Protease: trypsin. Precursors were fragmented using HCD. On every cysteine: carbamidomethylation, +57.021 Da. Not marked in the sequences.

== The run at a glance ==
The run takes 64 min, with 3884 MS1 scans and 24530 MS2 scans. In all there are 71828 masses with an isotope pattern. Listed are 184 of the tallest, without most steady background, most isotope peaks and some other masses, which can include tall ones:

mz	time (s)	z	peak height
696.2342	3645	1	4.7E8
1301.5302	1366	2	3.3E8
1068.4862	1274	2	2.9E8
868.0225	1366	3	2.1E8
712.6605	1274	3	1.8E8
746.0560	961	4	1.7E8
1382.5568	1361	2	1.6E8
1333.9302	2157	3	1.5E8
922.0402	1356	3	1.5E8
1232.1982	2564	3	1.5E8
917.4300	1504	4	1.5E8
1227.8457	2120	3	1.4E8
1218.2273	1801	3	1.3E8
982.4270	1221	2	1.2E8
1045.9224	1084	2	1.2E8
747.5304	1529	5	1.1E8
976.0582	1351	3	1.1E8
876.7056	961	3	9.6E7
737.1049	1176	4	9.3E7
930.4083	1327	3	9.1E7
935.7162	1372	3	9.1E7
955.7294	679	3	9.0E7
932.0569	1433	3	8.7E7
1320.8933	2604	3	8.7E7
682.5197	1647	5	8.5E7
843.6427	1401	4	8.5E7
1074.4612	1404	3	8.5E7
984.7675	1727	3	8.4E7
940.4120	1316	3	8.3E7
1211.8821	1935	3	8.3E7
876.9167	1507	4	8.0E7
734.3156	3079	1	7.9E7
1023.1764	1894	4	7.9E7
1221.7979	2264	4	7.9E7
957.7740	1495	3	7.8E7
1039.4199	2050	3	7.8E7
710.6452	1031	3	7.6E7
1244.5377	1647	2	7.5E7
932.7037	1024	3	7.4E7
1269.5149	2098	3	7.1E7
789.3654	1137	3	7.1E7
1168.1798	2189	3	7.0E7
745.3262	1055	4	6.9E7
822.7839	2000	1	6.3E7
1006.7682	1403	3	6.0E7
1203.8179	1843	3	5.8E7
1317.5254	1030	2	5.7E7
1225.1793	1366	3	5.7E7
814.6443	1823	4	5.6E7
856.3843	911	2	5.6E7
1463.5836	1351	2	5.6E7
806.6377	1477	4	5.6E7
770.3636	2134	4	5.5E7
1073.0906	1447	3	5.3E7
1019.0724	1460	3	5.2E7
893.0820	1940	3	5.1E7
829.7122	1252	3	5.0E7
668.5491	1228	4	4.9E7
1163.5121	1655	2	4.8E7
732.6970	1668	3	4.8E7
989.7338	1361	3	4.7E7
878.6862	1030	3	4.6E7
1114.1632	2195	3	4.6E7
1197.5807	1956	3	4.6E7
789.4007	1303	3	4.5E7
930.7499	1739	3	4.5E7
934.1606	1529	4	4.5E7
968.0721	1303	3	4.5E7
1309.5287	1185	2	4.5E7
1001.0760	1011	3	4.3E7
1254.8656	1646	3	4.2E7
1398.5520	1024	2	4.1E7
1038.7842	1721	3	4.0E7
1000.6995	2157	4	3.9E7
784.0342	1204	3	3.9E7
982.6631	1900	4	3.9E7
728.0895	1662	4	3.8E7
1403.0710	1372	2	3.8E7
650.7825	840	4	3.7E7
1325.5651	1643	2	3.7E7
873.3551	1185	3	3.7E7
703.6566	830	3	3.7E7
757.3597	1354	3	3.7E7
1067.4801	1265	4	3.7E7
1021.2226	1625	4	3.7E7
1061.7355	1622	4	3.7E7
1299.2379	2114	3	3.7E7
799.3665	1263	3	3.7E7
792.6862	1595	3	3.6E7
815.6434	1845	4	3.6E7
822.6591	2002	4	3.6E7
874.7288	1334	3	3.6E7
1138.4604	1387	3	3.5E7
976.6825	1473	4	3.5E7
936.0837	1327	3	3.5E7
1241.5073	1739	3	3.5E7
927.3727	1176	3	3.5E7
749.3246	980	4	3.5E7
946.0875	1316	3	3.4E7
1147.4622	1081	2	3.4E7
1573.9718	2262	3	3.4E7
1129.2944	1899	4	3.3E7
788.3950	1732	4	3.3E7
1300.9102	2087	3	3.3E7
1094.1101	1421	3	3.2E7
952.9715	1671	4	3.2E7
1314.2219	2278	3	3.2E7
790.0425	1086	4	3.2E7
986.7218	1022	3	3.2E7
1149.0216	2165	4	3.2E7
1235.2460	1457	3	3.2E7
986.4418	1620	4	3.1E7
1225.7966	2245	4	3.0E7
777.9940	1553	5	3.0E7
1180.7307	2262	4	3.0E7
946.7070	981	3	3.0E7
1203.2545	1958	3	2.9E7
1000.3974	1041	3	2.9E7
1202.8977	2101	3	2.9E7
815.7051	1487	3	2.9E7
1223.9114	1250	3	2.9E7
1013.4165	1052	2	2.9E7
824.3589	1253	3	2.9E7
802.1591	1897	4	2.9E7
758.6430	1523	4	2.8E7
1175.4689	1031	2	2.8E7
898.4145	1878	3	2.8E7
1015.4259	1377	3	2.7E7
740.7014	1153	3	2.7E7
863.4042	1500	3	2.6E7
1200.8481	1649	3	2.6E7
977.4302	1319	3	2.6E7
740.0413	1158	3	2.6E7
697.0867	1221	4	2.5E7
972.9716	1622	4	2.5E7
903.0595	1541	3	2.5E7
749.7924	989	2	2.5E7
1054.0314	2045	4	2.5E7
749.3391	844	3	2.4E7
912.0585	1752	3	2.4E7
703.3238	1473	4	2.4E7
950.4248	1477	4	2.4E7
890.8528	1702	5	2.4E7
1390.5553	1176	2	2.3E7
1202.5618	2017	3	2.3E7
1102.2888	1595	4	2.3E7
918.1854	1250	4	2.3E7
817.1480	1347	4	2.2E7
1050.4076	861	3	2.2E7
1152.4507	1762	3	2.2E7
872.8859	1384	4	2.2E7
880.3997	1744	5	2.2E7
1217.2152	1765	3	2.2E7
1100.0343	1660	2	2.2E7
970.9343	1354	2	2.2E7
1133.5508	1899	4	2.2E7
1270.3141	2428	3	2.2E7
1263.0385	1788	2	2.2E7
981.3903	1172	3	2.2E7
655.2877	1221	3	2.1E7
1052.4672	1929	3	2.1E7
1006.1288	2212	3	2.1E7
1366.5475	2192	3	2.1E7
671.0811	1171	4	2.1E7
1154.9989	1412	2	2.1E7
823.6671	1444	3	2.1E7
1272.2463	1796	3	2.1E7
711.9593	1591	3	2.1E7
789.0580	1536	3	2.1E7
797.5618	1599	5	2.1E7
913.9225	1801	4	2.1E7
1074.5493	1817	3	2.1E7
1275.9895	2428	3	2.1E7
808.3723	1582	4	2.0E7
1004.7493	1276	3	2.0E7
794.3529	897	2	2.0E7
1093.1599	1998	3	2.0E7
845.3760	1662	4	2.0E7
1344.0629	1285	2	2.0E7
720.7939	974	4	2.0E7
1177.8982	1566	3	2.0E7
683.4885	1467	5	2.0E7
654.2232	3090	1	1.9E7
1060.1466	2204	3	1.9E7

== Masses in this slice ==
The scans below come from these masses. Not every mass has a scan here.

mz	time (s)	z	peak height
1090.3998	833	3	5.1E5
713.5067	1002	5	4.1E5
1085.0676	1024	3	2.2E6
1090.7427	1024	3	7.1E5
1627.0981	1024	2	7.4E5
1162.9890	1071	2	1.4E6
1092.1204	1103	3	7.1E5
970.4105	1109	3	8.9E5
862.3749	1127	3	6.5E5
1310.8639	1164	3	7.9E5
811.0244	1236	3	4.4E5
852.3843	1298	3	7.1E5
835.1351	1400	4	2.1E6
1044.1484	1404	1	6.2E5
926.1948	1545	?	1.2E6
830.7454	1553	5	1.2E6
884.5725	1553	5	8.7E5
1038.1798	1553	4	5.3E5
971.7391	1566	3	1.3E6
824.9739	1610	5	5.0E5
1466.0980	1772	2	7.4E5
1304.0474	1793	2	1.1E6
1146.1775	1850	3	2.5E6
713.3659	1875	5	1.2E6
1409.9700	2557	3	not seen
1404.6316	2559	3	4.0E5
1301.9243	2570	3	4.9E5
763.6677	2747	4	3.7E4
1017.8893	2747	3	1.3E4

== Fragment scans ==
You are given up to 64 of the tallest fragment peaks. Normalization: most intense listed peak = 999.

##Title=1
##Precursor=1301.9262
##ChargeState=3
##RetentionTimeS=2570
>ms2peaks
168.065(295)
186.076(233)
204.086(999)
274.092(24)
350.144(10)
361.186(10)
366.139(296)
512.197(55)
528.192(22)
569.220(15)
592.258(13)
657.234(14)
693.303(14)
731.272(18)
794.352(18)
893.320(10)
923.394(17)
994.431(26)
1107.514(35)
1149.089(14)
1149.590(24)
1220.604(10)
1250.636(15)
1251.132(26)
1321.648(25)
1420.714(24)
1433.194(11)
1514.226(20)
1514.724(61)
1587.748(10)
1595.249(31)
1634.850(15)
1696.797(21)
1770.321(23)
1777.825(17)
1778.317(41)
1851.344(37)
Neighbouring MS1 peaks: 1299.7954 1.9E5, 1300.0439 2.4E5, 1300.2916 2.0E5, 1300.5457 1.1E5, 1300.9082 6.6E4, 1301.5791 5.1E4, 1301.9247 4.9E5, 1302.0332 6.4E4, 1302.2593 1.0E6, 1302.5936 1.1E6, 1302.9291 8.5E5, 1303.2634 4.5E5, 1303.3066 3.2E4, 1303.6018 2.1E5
Fragment assignments:
592.258	y5
693.303	y6 +T
794.352	y7 +T
923.394	y8 +E
994.431	y9 +A
1107.514	y10 +L
1220.604	y11 +I
1321.648	y12 +T
1420.714	y13 +V
1634.850	y15 +TI
361.186	b3 +FVN
168.065	ox HexNAc-2H2O
186.076	ox HexNAc-H2O
204.086	ox HexNAc
366.139	ox HexHexNAc
512.197	ox HexHexNAcFuc
528.192	ox Hex2HexNAc
1149.089	Y1^2
1250.636	Y2^2
1149.590	Y1^2 13C
1251.132	Y2^2 13C
Putative peptide: FVN[Glycan:HexNAc5Hex4Fuc1]VTIVTILAETTSDNEK, probable, 90%

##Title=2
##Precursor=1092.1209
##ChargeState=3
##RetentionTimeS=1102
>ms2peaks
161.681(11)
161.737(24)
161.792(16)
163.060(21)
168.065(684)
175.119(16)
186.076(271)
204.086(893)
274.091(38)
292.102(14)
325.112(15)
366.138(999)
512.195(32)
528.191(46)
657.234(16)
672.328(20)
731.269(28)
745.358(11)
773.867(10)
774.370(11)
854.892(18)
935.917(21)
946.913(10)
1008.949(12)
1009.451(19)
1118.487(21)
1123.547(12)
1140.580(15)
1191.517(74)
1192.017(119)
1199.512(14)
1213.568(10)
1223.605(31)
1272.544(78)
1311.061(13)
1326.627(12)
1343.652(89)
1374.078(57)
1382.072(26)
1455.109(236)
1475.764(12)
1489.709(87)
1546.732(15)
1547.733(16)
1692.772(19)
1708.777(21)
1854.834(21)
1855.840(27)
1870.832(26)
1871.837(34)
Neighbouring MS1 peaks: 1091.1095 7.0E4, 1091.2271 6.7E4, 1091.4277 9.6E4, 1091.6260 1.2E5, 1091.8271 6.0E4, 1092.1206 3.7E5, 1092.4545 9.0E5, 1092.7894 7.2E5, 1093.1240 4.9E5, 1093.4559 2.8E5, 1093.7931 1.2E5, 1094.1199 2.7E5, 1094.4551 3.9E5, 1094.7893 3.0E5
Fragment assignments: none
Putative peptide: not identified

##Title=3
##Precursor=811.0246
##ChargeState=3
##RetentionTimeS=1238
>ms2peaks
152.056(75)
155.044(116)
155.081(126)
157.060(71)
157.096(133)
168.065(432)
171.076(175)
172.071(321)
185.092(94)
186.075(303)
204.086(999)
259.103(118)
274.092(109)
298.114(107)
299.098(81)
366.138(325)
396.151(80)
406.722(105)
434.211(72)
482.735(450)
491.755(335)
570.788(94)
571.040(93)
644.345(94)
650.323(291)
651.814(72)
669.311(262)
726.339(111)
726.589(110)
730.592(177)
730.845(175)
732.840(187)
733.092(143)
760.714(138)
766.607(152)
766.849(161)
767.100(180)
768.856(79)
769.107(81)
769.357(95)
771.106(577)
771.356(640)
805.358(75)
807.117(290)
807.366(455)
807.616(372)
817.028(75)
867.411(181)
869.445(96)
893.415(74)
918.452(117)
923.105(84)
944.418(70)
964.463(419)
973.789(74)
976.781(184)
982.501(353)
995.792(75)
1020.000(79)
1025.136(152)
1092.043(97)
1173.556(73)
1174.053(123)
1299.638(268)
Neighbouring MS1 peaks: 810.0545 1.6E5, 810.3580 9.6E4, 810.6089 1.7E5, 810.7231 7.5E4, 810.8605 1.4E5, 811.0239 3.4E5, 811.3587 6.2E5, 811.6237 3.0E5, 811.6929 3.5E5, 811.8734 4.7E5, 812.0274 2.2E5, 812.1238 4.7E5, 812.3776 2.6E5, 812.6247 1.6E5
Fragment assignments:
669.311	y5
867.411	y7 +PT
434.211	y7^2
964.463	y8 +P
482.735	y8^2
185.092	b2 +SP
157.096	a2
Putative peptide: SPSQNSQQSFDSSSPPTPQCHK, possible, 60%; other, possible, 40%

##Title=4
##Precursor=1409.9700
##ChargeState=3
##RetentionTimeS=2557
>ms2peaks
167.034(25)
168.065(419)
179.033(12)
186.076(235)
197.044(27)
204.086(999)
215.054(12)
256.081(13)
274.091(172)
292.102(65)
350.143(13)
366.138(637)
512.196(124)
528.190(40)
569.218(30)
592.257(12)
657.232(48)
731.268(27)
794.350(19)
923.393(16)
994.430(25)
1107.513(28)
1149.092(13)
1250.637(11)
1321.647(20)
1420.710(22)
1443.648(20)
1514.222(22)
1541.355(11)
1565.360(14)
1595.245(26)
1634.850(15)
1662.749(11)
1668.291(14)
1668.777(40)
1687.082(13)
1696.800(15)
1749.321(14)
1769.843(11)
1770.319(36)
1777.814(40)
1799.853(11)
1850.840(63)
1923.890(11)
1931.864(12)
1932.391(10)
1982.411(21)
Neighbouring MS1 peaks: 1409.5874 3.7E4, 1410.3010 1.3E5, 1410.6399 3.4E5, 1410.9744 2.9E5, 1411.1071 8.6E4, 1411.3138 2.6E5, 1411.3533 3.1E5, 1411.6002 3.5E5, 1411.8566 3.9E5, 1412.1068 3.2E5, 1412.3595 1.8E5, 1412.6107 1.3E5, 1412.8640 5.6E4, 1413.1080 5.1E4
Fragment assignments:
592.257	y5
794.350	y7 +TT
923.393	y8 +E
994.430	y9 +A
1107.513	y10 +L
1321.647	y12 +TI
1420.710	y13 +V
1634.850	y15 +TI
168.065	ox HexNAc-2H2O
186.076	ox HexNAc-H2O
204.086	ox HexNAc
366.138	ox HexHexNAc
512.196	ox HexHexNAcFuc
528.190	ox Hex2HexNAc
1149.092	Y1^2
1250.637	Y2^2
Putative peptide: FVNVTIVTILAETTSDNEK, glycosylated (about 2134 Da of glycan, composition uncertain), probable, 90%

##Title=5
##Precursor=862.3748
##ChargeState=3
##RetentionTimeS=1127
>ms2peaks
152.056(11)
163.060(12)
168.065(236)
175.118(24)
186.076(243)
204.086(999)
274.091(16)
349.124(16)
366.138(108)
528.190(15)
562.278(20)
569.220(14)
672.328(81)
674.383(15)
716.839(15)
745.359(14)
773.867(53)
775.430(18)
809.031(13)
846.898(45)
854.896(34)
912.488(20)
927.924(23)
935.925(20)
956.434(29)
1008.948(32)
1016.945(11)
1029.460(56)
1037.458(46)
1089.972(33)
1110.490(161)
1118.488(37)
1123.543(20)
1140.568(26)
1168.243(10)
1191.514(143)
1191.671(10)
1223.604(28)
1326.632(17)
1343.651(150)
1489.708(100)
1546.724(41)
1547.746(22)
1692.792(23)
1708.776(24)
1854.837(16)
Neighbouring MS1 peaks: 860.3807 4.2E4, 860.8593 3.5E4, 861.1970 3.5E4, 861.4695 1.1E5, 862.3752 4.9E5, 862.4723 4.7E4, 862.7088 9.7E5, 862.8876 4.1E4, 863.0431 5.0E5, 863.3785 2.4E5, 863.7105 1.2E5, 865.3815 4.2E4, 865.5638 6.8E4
Fragment assignments:
175.118	y1 +R
674.383	y6
775.430	y7 +T
912.488	y8 +H
349.124	b3-NH3
168.065	ox HexNAc-2H2O
186.076	ox HexNAc-H2O
204.086	ox HexNAc
366.138	ox HexHexNAc
528.190	ox Hex2HexNAc
672.328	Y1^2
745.359	Y1+Fuc^2
773.867	Y2^2
846.898	Y2+Fuc^2
854.896	Y3^2
935.925	Y4^2
1016.945	Y5^2
1140.568	Y0
1343.651	Y1
1489.708	Y1+Fuc
1546.724	Y2
1692.792	Y2+Fuc
1708.776	Y3
Putative peptide: NN[Glycan:HexNAc4Hex3Fuc1]HTASILDR, probable, 90%

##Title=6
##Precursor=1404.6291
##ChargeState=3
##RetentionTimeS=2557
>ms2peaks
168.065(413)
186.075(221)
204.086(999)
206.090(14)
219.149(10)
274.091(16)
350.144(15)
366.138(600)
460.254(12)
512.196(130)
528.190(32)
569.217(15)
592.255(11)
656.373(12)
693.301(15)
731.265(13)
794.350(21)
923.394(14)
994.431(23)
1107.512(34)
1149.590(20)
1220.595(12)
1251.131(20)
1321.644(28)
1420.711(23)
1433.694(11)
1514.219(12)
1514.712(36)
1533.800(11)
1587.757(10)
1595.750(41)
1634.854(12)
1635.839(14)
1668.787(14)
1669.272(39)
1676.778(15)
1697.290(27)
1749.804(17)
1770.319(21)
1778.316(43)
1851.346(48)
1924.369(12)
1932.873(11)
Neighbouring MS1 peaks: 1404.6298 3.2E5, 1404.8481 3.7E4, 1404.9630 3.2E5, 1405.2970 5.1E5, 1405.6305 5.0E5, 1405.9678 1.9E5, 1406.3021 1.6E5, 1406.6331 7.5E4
Fragment assignments: none
Putative peptide: no peptide assigned

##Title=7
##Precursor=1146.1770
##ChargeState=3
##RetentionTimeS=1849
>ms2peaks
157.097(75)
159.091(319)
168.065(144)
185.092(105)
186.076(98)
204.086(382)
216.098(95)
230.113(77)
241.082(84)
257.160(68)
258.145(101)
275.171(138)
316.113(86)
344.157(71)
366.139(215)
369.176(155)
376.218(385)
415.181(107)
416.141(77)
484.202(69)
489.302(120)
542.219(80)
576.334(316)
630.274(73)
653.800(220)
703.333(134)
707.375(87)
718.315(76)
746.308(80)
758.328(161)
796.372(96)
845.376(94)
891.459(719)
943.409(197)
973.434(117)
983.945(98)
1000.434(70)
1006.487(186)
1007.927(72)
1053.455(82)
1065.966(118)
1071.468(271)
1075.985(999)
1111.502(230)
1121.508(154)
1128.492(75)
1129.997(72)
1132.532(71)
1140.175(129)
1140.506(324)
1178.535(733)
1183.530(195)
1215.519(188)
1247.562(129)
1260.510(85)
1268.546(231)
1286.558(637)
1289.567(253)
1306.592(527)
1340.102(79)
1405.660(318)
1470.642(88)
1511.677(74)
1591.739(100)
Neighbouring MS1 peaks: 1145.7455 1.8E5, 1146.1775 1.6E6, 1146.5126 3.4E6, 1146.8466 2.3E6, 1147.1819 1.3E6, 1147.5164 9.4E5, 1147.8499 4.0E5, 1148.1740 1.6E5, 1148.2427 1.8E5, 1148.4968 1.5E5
Fragment assignments:
275.171	y2 +QK
376.218	y3 +T
489.302	y4 +L
576.334	y5 +S
707.375	y6 +M
891.459	y8 +PS
1006.487	y9 +D
1121.508	y10 +D
1178.535	y11 +G
1306.592	y12 +Q
653.800	y12^2
1405.660	y13 +V
703.333	y13^2
1591.739	y14 +W
796.372	y14^2
983.945	y19^2
1075.985	y21^2 +PS
1111.502	y22^2 +A
1183.530	y24^2 +GS
1247.562	y26^2 +GA
1340.102	y28^2 +GQ
1511.677	y31^2 +SQQ
316.113	b3 +EEG
415.181	b4 +V
630.274	b6 +SQ
758.328	b7 +Q
943.409	b9 +GQ
1000.434	b10 +G
1071.468	b11 +A
1128.492	b12 +G
1215.519	b13 +S
1286.558	b14 +A
1470.642	b16 +PS
257.160	y2-H2O
258.145	y2-NH3
1289.567	y12-NH3
241.082	b2-H2O
484.202	b5-H2O
1053.455	b11-H2O
1268.546	b14-H2O
1140.175	prec-H2O^3
1140.506	prec-NH3^3
157.097	GV internal
185.092	PS internal
216.098	SQ internal
230.113	TQ internal
344.157	SQQ internal
416.141	QGDD internal
159.091	immonium W
Putative peptide: EEGVSQQGQGAGSAPSGSGSSWVQGDDPSMSLTQK, confident, 99%

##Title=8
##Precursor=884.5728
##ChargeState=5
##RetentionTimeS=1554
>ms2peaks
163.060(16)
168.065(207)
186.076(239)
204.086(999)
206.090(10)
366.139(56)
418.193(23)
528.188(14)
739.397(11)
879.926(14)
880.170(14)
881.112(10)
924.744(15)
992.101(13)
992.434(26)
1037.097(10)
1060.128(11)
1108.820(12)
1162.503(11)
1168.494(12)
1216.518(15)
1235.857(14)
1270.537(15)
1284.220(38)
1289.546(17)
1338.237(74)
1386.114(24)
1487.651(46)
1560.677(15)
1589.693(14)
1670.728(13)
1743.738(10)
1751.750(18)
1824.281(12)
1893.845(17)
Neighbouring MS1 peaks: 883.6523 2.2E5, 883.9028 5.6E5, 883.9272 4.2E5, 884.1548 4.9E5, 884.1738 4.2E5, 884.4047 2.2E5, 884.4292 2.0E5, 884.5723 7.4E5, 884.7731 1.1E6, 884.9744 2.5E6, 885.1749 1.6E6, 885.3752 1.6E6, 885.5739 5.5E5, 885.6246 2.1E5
Fragment assignments: none
Putative peptide: unassigned

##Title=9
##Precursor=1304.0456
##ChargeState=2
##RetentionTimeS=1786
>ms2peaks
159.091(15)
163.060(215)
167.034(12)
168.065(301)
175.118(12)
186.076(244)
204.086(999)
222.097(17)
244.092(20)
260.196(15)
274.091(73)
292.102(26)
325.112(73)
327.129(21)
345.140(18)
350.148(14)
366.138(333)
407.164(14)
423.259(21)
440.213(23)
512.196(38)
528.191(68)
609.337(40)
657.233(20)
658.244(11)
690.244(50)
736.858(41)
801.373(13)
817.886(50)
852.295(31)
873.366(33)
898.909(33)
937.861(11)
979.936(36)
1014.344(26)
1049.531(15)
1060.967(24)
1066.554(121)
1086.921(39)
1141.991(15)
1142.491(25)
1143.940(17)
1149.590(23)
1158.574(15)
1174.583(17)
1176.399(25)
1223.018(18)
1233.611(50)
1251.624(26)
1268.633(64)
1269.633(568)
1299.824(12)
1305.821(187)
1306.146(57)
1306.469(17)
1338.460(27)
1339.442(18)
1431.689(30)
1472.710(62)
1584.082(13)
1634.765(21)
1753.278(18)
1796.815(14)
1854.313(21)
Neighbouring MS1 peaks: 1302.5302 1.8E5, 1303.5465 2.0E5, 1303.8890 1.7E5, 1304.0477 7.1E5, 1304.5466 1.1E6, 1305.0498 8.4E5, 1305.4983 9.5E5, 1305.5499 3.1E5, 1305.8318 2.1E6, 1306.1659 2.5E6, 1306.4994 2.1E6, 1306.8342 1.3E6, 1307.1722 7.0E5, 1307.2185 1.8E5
Fragment assignments:
260.196	y2 +LK
423.259	y3 +Y
609.337	y4 +W
244.092	b2 +NE
345.140	b3 +T
327.129	b3-H2O
440.213	b4-H2O
168.065	ox HexNAc-2H2O
186.076	ox HexNAc-H2O
204.086	ox HexNAc
366.138	ox HexHexNAc
528.191	ox Hex2HexNAc
736.858	Y2^2
817.886	Y3^2
898.909	Y4^2
979.936	Y5^2
1066.554	Y0
1269.633	Y1
1472.710	Y2
1634.765	Y3
1796.815	Y4
350.148	WY internal
159.091	immonium W
Putative peptide: NETIWYLK, glycosylated (about 1541 Da of glycan, composition uncertain), probable, 90%

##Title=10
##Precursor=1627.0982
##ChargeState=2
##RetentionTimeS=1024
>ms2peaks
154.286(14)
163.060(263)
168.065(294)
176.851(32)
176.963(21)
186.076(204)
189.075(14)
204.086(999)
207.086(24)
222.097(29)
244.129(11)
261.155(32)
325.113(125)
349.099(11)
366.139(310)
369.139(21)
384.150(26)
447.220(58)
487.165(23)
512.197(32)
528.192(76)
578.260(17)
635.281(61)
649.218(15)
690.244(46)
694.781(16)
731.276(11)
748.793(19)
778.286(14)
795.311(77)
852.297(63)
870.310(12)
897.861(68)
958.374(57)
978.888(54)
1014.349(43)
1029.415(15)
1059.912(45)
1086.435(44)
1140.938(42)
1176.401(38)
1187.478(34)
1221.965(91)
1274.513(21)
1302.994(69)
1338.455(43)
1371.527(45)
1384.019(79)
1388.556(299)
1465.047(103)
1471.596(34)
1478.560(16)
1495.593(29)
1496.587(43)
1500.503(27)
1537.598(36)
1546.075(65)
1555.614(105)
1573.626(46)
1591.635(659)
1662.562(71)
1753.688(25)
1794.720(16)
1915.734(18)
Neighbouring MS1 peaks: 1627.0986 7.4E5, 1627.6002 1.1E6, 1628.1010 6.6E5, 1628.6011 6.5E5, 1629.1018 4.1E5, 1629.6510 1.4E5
Fragment assignments:
261.155	y2 +NK
447.220	y4 +GE
578.260	y5 +M
635.281	y6 +G
795.311	y7 +C
958.374	y8 +Y
1029.415	y9 +A
1086.435	y10 +G
1187.478	y11 +T
1274.513	y12 +S
244.129	y2-NH3
778.286	y7-NH3
168.065	ox HexNAc-2H2O
186.076	ox HexNAc-H2O
204.086	ox HexNAc
366.139	ox HexHexNAc
528.192	ox Hex2HexNAc
694.781	Y0^2
897.861	Y2^2
978.888	Y3^2
1059.912	Y4^2
1140.938	Y5^2
1388.556	Y0
1591.635	Y1
1794.720	Y2
349.099	CGM internal
Putative peptide: NSTGAYCGMGENK, glycosylated (about 1865 Da of glycan, composition uncertain), probable, 90%

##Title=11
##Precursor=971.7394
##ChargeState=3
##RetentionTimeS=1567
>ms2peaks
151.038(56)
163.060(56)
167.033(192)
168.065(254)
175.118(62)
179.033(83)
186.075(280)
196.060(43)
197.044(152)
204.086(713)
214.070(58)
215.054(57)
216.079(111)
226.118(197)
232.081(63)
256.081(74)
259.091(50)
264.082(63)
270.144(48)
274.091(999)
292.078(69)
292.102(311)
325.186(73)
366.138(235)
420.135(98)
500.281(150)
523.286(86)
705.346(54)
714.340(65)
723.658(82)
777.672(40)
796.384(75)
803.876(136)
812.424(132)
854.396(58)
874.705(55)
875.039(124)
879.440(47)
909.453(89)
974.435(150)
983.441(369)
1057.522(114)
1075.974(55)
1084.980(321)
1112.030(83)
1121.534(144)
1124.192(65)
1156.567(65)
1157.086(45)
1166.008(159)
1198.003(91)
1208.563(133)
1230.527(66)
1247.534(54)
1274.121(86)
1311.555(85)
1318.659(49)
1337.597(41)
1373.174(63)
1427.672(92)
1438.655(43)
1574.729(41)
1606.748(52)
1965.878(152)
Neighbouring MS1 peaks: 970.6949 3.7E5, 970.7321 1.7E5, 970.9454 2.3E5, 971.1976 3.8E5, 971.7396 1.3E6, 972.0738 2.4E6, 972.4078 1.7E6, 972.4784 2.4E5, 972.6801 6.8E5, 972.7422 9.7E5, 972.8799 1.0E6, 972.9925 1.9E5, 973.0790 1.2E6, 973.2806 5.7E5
Fragment assignments:
175.118	y1 +R
909.453	y7
1121.534	y9 +PD
1208.563	y10 +S
1337.597	y11 +E
1438.655	y12 +T
1606.748	y14 +PA
803.876	y14^2
854.396	y15^2 +T
259.091	b2 +EE
168.065	ox HexNAc-2H2O
186.075	ox HexNAc-H2O
204.086	ox HexNAc
274.091	ox NeuAc-H2O
292.102	ox NeuAc
366.138	ox HexHexNAc
723.658	Y1^3
983.441	Y0^2
1084.980	Y1^2
1965.878	Y0
270.144	TPA internal
Putative peptide: EETPATESPDTGLYYHR and O-linked sugar of composition HexNAc1Hex1NeuAc2 (+947.323 Da), position not fixed by the fragments, probable, 90%

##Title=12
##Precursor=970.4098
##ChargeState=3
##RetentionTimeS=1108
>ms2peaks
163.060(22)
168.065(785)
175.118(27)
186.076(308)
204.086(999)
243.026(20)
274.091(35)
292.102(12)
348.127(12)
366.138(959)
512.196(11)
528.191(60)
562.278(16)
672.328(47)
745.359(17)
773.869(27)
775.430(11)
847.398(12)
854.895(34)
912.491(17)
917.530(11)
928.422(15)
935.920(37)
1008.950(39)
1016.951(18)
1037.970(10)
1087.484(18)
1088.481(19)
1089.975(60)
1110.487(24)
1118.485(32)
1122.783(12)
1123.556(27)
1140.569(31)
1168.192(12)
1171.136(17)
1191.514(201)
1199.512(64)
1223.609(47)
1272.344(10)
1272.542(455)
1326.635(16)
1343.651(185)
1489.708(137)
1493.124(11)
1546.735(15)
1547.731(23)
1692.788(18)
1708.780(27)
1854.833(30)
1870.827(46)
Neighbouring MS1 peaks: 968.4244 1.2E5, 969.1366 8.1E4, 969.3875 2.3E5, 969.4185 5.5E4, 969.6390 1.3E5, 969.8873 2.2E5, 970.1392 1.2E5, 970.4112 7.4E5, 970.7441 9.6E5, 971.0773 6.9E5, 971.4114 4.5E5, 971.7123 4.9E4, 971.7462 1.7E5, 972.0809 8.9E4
Fragment assignments:
175.118	y1 +R
775.430	y7
912.491	y8 +H
168.065	ox HexNAc-2H2O
186.076	ox HexNAc-H2O
204.086	ox HexNAc
366.138	ox HexHexNAc
512.196	ox HexHexNAcFuc
528.191	ox Hex2HexNAc
672.328	Y1^2
745.359	Y1+Fuc^2
773.869	Y2^2
854.895	Y3^2
935.920	Y4^2
1016.951	Y5^2
1140.569	Y0
1343.651	Y1
1489.708	Y1+Fuc
1546.735	Y2
1692.788	Y2+Fuc
1708.780	Y3
1870.827	Y4
1547.731	Y2 13C
Putative peptide: NNHTASILDR with an N-glycan of about 1769 Da, composition not settled, probable, 90%

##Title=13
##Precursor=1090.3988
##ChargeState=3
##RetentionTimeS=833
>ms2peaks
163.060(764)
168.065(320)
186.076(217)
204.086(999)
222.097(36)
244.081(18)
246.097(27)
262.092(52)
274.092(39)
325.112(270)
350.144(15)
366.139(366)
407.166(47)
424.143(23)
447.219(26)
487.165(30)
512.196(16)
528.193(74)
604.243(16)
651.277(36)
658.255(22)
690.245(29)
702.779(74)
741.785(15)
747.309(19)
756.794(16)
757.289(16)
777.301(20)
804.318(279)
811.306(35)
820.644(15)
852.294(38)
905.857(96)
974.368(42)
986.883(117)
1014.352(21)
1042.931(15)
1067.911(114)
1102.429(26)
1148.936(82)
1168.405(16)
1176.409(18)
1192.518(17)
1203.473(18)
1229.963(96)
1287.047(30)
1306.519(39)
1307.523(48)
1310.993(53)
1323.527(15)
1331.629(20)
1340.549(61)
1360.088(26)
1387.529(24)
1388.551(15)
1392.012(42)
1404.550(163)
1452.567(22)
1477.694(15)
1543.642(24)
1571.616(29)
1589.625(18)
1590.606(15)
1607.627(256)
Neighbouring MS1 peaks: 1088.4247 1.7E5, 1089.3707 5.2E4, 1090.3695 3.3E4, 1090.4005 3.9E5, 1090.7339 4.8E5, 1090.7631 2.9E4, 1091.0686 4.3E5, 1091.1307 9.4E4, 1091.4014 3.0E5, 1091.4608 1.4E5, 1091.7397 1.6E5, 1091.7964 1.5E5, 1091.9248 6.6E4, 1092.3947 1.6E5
Fragment assignments:
447.219	y4
651.277	y6 +GM[Oxidation]
974.368	y8 +YC
1102.429	y10 +GA
1203.473	y11 +T
811.306	b8
747.309	y7-CH4SO
168.065	ox HexNAc-2H2O
186.076	ox HexNAc-H2O
204.086	ox HexNAc
366.139	ox HexHexNAc
528.193	ox Hex2HexNAc
604.243	Y2^3
658.255	Y3^3
702.779	Y0^2
804.318	Y1^2
905.857	Y2^2
986.883	Y3^2
1067.911	Y4^2
1148.936	Y5^2
1404.550	Y0
1607.627	Y1
Putative peptide: NSTGAYCGM[Oxidation]GENK, glycosylated (about 1865 Da of glycan, composition uncertain), probable, 90%

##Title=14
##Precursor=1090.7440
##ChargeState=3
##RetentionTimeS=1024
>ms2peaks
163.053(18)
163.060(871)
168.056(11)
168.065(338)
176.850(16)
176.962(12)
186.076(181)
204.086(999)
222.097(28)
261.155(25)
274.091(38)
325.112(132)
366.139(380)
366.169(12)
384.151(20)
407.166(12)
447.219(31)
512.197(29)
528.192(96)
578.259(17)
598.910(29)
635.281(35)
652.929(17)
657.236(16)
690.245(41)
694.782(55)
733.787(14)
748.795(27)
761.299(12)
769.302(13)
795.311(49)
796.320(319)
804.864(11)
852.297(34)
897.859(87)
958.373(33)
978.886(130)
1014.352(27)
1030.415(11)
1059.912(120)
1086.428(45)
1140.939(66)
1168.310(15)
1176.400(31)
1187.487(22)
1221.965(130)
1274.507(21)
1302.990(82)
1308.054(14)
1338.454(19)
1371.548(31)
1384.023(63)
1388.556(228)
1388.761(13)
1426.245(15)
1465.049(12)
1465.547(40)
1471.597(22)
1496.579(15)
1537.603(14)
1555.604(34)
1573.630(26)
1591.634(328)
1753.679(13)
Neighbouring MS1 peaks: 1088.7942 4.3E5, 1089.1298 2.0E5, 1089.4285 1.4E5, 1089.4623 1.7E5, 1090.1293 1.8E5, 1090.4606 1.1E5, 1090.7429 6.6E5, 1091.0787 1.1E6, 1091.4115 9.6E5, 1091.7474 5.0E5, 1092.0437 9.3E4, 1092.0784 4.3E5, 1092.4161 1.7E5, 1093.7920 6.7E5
Fragment assignments:
261.155	y2 +NK
447.219	y4 +GE
578.259	y5 +M
635.281	y6 +G
795.311	y7 +C
958.373	y8 +Y
1086.428	y10 +GA
1187.487	y11 +T
1274.507	y12 +S
168.065	ox HexNAc-2H2O
186.076	ox HexNAc-H2O
204.086	ox HexNAc
274.091	ox NeuAc-H2O
366.139	ox HexHexNAc
512.197	ox HexHexNAcFuc
528.192	ox Hex2HexNAc
598.910	Y2^3
652.929	Y3^3
657.236	ox HexHexNAcNeuAc
694.782	Y0^2
796.320	Y1^2
897.859	Y2^2
978.886	Y3^2
1059.912	Y4^2
1140.939	Y5^2
1388.556	Y0
1591.634	Y1
Putative peptide: NSTGAYCGMGENK plus an N-glycan near 1882 Da; its composition is open, probable, 90%

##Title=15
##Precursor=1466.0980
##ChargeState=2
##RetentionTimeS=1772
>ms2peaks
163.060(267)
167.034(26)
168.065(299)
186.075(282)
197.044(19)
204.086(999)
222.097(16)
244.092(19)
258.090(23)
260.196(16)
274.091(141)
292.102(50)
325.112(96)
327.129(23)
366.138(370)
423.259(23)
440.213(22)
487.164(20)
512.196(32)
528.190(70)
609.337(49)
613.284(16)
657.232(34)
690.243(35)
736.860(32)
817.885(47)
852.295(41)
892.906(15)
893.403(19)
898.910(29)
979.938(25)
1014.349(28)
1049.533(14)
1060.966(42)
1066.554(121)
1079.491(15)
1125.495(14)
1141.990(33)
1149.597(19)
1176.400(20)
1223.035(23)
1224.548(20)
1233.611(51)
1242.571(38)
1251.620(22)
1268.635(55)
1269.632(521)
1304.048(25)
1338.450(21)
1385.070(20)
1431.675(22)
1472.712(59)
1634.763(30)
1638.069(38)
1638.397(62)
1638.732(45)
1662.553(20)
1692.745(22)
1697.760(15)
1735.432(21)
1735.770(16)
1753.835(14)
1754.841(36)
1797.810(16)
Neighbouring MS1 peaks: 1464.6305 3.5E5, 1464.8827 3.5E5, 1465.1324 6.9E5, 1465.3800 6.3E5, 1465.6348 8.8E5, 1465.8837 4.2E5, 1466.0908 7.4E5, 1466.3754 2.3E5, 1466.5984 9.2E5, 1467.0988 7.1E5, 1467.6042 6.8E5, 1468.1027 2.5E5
Fragment assignments:
260.196	y2 +LK
423.259	y3 +Y
609.337	y4 +W
244.092	b2 +NE
327.129	b3-H2O
440.213	b4-H2O
168.065	ox HexNAc-2H2O
186.075	ox HexNAc-H2O
204.086	ox HexNAc
366.138	ox HexHexNAc
528.190	ox Hex2HexNAc
736.860	Y2^2
817.885	Y3^2
898.910	Y4^2
979.938	Y5^2
1066.554	Y0
1269.632	Y1
1472.712	Y2
1634.763	Y3
Putative peptide: NETIWYLK with an N-glycan of about 1865 Da, composition not settled, probable, 90%

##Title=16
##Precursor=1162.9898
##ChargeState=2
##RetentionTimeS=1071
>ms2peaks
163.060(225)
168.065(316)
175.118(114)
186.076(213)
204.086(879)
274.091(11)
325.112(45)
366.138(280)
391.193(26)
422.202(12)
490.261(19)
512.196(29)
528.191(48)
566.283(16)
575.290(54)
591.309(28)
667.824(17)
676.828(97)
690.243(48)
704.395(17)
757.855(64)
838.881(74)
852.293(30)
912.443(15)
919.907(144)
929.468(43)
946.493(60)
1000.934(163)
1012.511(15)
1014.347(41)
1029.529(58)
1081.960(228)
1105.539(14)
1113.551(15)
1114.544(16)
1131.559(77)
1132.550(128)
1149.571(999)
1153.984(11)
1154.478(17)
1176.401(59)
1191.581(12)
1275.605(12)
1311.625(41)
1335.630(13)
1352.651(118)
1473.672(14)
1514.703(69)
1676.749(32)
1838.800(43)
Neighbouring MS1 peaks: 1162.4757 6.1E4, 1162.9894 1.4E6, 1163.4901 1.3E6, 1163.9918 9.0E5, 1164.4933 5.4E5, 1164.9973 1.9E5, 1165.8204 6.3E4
Fragment assignments:
175.118	y1 +R
391.193	y3 +TD
490.261	y4 +V
591.309	y5 +T
704.395	y6 +L
168.065	ox HexNAc-2H2O
186.076	ox HexNAc-H2O
204.086	ox HexNAc
366.138	ox HexHexNAc
528.191	ox Hex2HexNAc
575.290	Y1^2
676.828	Y2^2
757.855	Y3^2
838.881	Y4^2
919.907	Y5^2
946.493	Y0
1149.571	Y1
1352.651	Y2
1514.703	Y3
1676.749	Y4
1838.800	Y5
Putative peptide: QNLTVTDR carrying about 1378 Da of N-glycan of unsettled composition, probable, 90%

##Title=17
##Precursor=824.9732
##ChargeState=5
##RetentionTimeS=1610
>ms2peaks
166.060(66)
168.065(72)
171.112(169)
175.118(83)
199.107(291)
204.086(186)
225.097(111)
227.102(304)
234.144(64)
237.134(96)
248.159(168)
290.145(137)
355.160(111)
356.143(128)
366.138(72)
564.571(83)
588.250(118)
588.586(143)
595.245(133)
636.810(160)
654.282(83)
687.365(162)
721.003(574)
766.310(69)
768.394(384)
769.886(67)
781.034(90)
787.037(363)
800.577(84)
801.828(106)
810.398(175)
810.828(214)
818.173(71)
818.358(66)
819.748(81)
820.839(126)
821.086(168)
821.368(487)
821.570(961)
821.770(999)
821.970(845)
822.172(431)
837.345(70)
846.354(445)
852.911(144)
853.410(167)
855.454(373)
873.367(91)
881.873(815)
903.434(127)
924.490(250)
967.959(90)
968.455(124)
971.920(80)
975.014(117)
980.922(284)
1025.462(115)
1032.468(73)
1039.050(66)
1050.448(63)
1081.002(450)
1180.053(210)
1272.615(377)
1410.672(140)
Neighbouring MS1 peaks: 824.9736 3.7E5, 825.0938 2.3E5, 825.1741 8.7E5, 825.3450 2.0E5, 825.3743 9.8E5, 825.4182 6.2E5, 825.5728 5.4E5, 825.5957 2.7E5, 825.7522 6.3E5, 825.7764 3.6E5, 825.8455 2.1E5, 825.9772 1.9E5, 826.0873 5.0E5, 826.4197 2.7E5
Fragment assignments:
248.159	y2 +TK
1272.615	y11
636.810	y11^2
852.911	y15^2
903.434	y16^2 +T
967.959	y17^2 +E
1032.468	y18^2 +E
1081.002	y19^2 +P
721.003	y19^3
1180.053	y21^2 +PT
787.037	y21^3
225.097	b2 +HS
595.245	b6
1050.448	b11
810.828	b16^2
846.354	b17^2 +A
564.571	b17^3
881.873	b18^2 +A
588.250	b18^3
980.922	b20^2 +PT
654.282	b20^3
766.310	b15-H2O^2
801.828	b16-H2O^2
837.345	b17-H2O^2
971.920	b20-H2O^2
821.368	prec-H2O^5
821.570	prec-NH3^5
171.112	PT-CO internal
199.107	PT internal
227.102	PE internal
356.143	PEE internal
588.586	b18^3 13C
821.770	prec-NH3^5 13C
821.970	prec-NH3^5 13C2
822.172	prec-NH3^5 13C3
853.410	y15^2 13C
968.455	y17^2 13C
Putative peptide: HSDSPAPSAEAHCTTAAAPTPEETGDFLPSEQRPSQDTK, probable, 90%

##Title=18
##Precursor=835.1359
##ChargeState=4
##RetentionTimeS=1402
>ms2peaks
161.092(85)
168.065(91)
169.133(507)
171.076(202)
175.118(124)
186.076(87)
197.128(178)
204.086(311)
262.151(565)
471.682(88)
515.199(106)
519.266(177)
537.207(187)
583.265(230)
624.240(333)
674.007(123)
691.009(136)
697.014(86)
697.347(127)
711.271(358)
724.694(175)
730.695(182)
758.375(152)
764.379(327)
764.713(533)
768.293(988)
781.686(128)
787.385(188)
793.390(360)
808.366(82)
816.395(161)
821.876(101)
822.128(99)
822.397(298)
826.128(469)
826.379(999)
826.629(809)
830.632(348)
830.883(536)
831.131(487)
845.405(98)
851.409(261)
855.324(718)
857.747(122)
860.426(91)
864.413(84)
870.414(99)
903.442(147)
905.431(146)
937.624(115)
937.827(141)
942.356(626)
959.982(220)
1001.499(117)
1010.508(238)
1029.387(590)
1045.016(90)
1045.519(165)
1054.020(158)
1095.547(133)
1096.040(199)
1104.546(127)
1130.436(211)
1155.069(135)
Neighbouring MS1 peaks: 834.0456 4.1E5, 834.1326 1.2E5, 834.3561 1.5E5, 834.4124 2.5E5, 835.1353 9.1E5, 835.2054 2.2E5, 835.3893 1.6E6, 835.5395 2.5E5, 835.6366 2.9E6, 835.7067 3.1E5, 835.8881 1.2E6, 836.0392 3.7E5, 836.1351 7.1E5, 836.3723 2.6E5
Fragment assignments:
175.118	y1 +R
262.151	y2 +S
537.207	y4 +CD
624.240	y5 +S
711.271	y6 +S
768.293	y7 +G
855.324	y8 +S
942.356	y9 +S
471.682	y9^2
1029.387	y10 +S
515.199	y10^2
1130.436	y11 +T
197.128	b2 +PV
903.442	b17^2
959.982	b18^2 +L
1010.508	b19^2 +T
674.007	b19^3
1054.020	b20^2 +S
1104.546	b21^2 +T
1155.069	b22^2 +T
905.431	b27^3
851.409	b16-NH3^2
1001.499	b19-H2O^2
1045.016	b20-H2O^2
1045.519	b20-NH3^2
1095.547	b21-H2O^2
1096.040	b21-NH3^2
169.133	a2
830.632	prec-H2O^4
830.883	prec-NH3^4
831.131	prec-NH3^4 13C
Putative peptide: PVSTSLHQDGSQERPVSLTSTTSSSGSSCDSR, probable, 90%

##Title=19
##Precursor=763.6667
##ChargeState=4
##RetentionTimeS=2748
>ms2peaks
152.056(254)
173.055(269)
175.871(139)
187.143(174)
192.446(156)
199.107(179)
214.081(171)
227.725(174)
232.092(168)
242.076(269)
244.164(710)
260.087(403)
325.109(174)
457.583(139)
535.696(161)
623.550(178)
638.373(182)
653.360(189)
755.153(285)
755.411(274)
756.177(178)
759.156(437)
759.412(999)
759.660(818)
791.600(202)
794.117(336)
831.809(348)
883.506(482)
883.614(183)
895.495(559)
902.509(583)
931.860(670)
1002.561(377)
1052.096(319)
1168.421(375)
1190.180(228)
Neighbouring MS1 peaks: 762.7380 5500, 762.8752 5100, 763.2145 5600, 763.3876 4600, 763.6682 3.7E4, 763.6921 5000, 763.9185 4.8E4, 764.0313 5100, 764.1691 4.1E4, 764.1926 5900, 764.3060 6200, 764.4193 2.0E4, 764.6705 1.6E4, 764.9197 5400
Fragment assignments:
244.164	y2 +PK
638.373	y11^2
895.495	y17^2
1002.561	y19^2 +TI
1052.096	y20^2 +V
883.506	y25^3
902.509	y26^3 +G
173.055	b2 +DG
260.087	b3 +S
242.076	b3-H2O
232.092	a3
759.156	prec-H2O^4
759.412	prec-NH3^4
759.660	prec-NH3^4 13C
Putative peptide: DGSSGGVIYLVTITAAGVDHRVILGNELPK, probable, 90%

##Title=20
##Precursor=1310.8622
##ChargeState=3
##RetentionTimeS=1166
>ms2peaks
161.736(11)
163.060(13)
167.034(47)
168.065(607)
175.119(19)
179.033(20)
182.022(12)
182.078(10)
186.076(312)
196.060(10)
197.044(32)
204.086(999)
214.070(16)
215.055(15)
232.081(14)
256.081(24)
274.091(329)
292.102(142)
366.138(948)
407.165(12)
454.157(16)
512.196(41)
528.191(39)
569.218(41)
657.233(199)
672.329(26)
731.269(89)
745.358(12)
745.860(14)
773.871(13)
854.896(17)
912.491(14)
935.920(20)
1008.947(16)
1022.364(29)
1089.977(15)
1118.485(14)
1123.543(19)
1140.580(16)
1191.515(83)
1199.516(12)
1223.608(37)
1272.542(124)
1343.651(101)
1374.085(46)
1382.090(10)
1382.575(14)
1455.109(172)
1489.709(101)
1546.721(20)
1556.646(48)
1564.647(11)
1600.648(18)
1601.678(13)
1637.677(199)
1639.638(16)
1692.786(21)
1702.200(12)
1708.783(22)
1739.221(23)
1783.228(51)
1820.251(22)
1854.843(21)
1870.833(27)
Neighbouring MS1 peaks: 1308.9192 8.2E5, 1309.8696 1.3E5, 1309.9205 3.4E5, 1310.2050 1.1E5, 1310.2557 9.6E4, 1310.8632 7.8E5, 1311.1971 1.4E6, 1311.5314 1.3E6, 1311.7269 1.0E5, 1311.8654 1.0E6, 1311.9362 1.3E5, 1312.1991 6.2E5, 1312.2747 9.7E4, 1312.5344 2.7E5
Fragment assignments:
175.119	y1 +R
912.491	y8
168.065	ox HexNAc-2H2O
186.076	ox HexNAc-H2O
204.086	ox HexNAc
274.091	ox NeuAc-H2O
292.102	ox NeuAc
366.138	ox HexHexNAc
512.196	ox HexHexNAcFuc
528.191	ox Hex2HexNAc
657.233	ox HexHexNAcNeuAc
672.329	Y1^2
745.358	Y1+Fuc^2
773.871	Y2^2
854.896	Y3^2
935.920	Y4^2
1140.580	Y0
1343.651	Y1
1489.709	Y1+Fuc
1546.721	Y2
1692.786	Y2+Fuc
1708.783	Y3
1870.833	Y4
745.860	Y1+Fuc^2 13C
Putative peptide: NN[Glycan:HexNAc6Hex7Fuc1NeuAc1]HTASILDR, probable, 90%

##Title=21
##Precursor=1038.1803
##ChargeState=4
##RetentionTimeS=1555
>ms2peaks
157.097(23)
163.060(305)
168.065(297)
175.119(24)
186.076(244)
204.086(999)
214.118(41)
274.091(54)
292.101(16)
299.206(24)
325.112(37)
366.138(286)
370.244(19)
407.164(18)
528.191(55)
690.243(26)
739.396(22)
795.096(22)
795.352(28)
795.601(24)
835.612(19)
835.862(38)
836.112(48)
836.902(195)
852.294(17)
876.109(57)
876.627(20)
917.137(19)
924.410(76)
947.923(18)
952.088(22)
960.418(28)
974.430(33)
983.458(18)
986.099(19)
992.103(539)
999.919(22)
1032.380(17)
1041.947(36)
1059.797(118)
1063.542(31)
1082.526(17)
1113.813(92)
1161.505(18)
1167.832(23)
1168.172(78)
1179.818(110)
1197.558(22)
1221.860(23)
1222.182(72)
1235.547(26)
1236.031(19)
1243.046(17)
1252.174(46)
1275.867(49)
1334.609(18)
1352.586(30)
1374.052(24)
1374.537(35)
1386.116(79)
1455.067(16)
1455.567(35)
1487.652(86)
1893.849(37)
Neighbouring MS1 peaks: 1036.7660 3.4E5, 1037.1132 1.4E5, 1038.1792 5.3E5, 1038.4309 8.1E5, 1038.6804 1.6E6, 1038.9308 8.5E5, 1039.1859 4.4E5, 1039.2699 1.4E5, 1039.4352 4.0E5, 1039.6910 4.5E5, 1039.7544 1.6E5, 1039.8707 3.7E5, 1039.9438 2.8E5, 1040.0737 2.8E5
Fragment assignments:
739.396	y6
983.458	y8 +ED
1082.526	y9 +V
1197.558	y10 +D
1334.609	y11 +H
1893.849	y16
1243.046	y21^2
1161.505	b11
974.430	y17-NH3^2
168.065	ox HexNAc-2H2O
186.076	ox HexNAc-H2O
204.086	ox HexNAc
366.138	ox HexHexNAc
528.191	ox Hex2HexNAc
795.096	Y2^4
835.612	Y3^4
924.410	Y0^3
992.103	Y1^3
1059.797	Y2^3
1113.813	Y3^3
1167.832	Y4^3
1221.860	Y5^3
1386.116	Y0^2
1487.652	Y1^2
795.352	Y2^4 13C
795.601	Y2^4 13C2
835.862	Y3^4 13C
836.112	Y3^4 13C2
1168.172	Y4^3 13C
Putative peptide: NATYGHYAPGEEFHDVEDAETYKK with an N-glycan of about 1378 Da, composition not settled, probable, 90%

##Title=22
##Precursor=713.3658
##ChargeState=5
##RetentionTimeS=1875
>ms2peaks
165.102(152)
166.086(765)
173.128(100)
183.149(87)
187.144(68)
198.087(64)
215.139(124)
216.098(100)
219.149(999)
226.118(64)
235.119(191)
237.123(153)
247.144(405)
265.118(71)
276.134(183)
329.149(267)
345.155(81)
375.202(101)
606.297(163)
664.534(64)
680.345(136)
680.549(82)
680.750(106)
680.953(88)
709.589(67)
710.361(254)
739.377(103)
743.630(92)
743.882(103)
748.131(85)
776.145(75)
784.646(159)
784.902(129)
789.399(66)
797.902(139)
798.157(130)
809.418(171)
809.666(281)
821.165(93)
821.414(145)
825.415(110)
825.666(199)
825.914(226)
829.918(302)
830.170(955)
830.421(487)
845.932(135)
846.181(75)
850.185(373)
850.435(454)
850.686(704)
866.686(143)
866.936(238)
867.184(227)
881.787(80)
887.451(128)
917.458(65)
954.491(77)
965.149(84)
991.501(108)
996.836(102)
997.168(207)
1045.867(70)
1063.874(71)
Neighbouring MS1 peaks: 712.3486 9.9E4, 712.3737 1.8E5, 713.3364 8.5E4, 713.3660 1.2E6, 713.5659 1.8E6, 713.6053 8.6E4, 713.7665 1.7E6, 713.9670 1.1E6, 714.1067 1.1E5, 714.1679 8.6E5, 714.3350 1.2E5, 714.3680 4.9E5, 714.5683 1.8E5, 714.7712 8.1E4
Fragment assignments:
166.086	y1 +F
329.149	y2 +Y
797.902	y13^2
996.836	y25^3
247.144	b2 +VF
375.202	b3 +Q
219.149	a2
606.297	PHENK internal
997.168	y25^3 13C
Putative peptide: VFQSLPHENKPLTLSNYQTNKAKHDELTYF, possible, 60%; other, possible, 40%

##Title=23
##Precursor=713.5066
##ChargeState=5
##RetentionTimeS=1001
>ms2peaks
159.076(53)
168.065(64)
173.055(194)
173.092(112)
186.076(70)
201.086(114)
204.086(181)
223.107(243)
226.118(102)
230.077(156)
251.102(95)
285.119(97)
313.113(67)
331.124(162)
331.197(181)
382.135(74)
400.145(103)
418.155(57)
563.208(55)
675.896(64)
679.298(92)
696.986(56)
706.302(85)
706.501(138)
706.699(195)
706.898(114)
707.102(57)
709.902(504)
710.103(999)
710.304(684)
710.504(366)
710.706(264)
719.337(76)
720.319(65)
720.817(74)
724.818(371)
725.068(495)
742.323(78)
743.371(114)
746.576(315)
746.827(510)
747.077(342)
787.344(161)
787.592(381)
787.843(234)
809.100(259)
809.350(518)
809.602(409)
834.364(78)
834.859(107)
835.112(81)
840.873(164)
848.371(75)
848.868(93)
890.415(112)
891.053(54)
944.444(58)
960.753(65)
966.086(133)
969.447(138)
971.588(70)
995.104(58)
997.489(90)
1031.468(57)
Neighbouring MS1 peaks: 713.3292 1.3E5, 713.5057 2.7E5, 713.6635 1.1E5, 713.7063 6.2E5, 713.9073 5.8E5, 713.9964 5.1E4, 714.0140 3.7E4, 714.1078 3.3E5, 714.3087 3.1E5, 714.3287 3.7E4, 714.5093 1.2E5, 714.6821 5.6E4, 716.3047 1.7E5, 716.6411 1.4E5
Fragment assignments:
331.197	y3 +PSK
743.371	y7
944.444	y9 +SN
1031.468	y10 +S
840.873	y16^2
696.986	y20^3
891.053	y25^3
966.086	y27^3 +PQ
995.104	y28^3 +S
173.055	b2 +DG
230.077	b3 +G
331.124	b4 +T
418.155	b5 +S
720.319	y14-NH3^2
313.113	b4-H2O
400.145	b5-H2O
563.208	b6-H2O
709.902	prec-H2O^5
710.103	prec-NH3^5
710.304	prec-NH3^5 13C
710.504	prec-NH3^5 13C2
710.706	prec-NH3^5 13C3
720.817	y14-NH3^2 13C
Putative peptide: DGGTSYSPQENSHN[Deamidated]HSALHSSNSHSSNPSNNPSK, possible, 40%; DGGTSYSPQEN[Deamidated]SHNHSALHSSNSHSSNPSNNPSK, unlikely, 35%; DGGTSYSPQ[Deamidated]ENSHNHSALHSSNSHSSNPSNNPSK, unlikely, 5%; DGGTSYSPQENSHNHSALHSSN[Deamidated]SHSSNPSNNPSK, unlikely, 5%; other, unlikely, 15%

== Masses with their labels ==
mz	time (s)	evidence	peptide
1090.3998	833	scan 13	NSTGAYCGM[Oxidation]GENK carrying about 1865 Da of N-glycan of unsettled composition
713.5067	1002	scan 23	DGGTSYSPQENSHN[Deamidated]HSALHSSNSHSSNPSNNPSK (site uncertain)
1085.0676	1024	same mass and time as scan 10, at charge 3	NSTGAYCGMGENK, glycosylated (about 1865 Da of glycan, composition uncertain)
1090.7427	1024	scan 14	NSTGAYCGMGENK, glycosylated (about 1882 Da of glycan, composition uncertain)
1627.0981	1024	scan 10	NSTGAYCGMGENK, glycosylated (about 1865 Da of glycan, composition uncertain)
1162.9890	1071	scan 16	QNLTVTDR with an N-glycan of about 1378 Da, composition not settled
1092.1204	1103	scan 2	unlabelled
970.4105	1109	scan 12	NNHTASILDR carrying about 1769 Da of N-glycan of unsettled composition
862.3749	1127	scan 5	NN[Glycan:HexNAc4Hex3Fuc1]HTASILDR
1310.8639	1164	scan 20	NN[Glycan:HexNAc6Hex7Fuc1NeuAc1]HTASILDR
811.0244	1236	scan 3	SPSQNSQQSFDSSSPPTPQCHK (uncertain)
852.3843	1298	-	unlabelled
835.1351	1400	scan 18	PVSTSLHQDGSQERPVSLTSTTSSSGSSCDSR
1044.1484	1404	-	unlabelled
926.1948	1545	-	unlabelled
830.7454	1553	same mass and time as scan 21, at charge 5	NATYGHYAPGEEFHDVEDAETYKK with an N-glycan of about 1378 Da, composition not settled
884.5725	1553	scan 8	unlabelled
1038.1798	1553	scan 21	NATYGHYAPGEEFHDVEDAETYKK with an N-glycan of about 1378 Da, composition not settled
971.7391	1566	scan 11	EETPATESPDTGLYYHR with O-linked sugar of composition HexNAc1Hex1NeuAc2 (+947.323 Da) (unlocalised)
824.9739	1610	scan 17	HSDSPAPSAEAHCTTAAAPTPEETGDFLPSEQRPSQDTK
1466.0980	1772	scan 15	NETIWYLK carrying about 1865 Da of N-glycan of unsettled composition
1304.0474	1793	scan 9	NETIWYLK carrying about 1541 Da of N-glycan of unsettled composition
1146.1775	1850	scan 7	EEGVSQQGQGAGSAPSGSGSSWVQGDDPSMSLTQK
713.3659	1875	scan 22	VFQSLPHENKPLTLSNYQTNKAKHDELTYF (uncertain)
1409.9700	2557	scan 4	FVNVTIVTILAETTSDNEK plus an N-glycan near 2134 Da; its composition is open
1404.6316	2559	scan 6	unlabelled
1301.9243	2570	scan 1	FVN[Glycan:HexNAc5Hex4Fuc1]VTIVTILAETTSDNEK
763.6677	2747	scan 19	DGSSGGVIYLVTITAAGVDHRVILGNELPK
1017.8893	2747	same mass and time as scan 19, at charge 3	DGSSGGVIYLVTITAAGVDHRVILGNELPK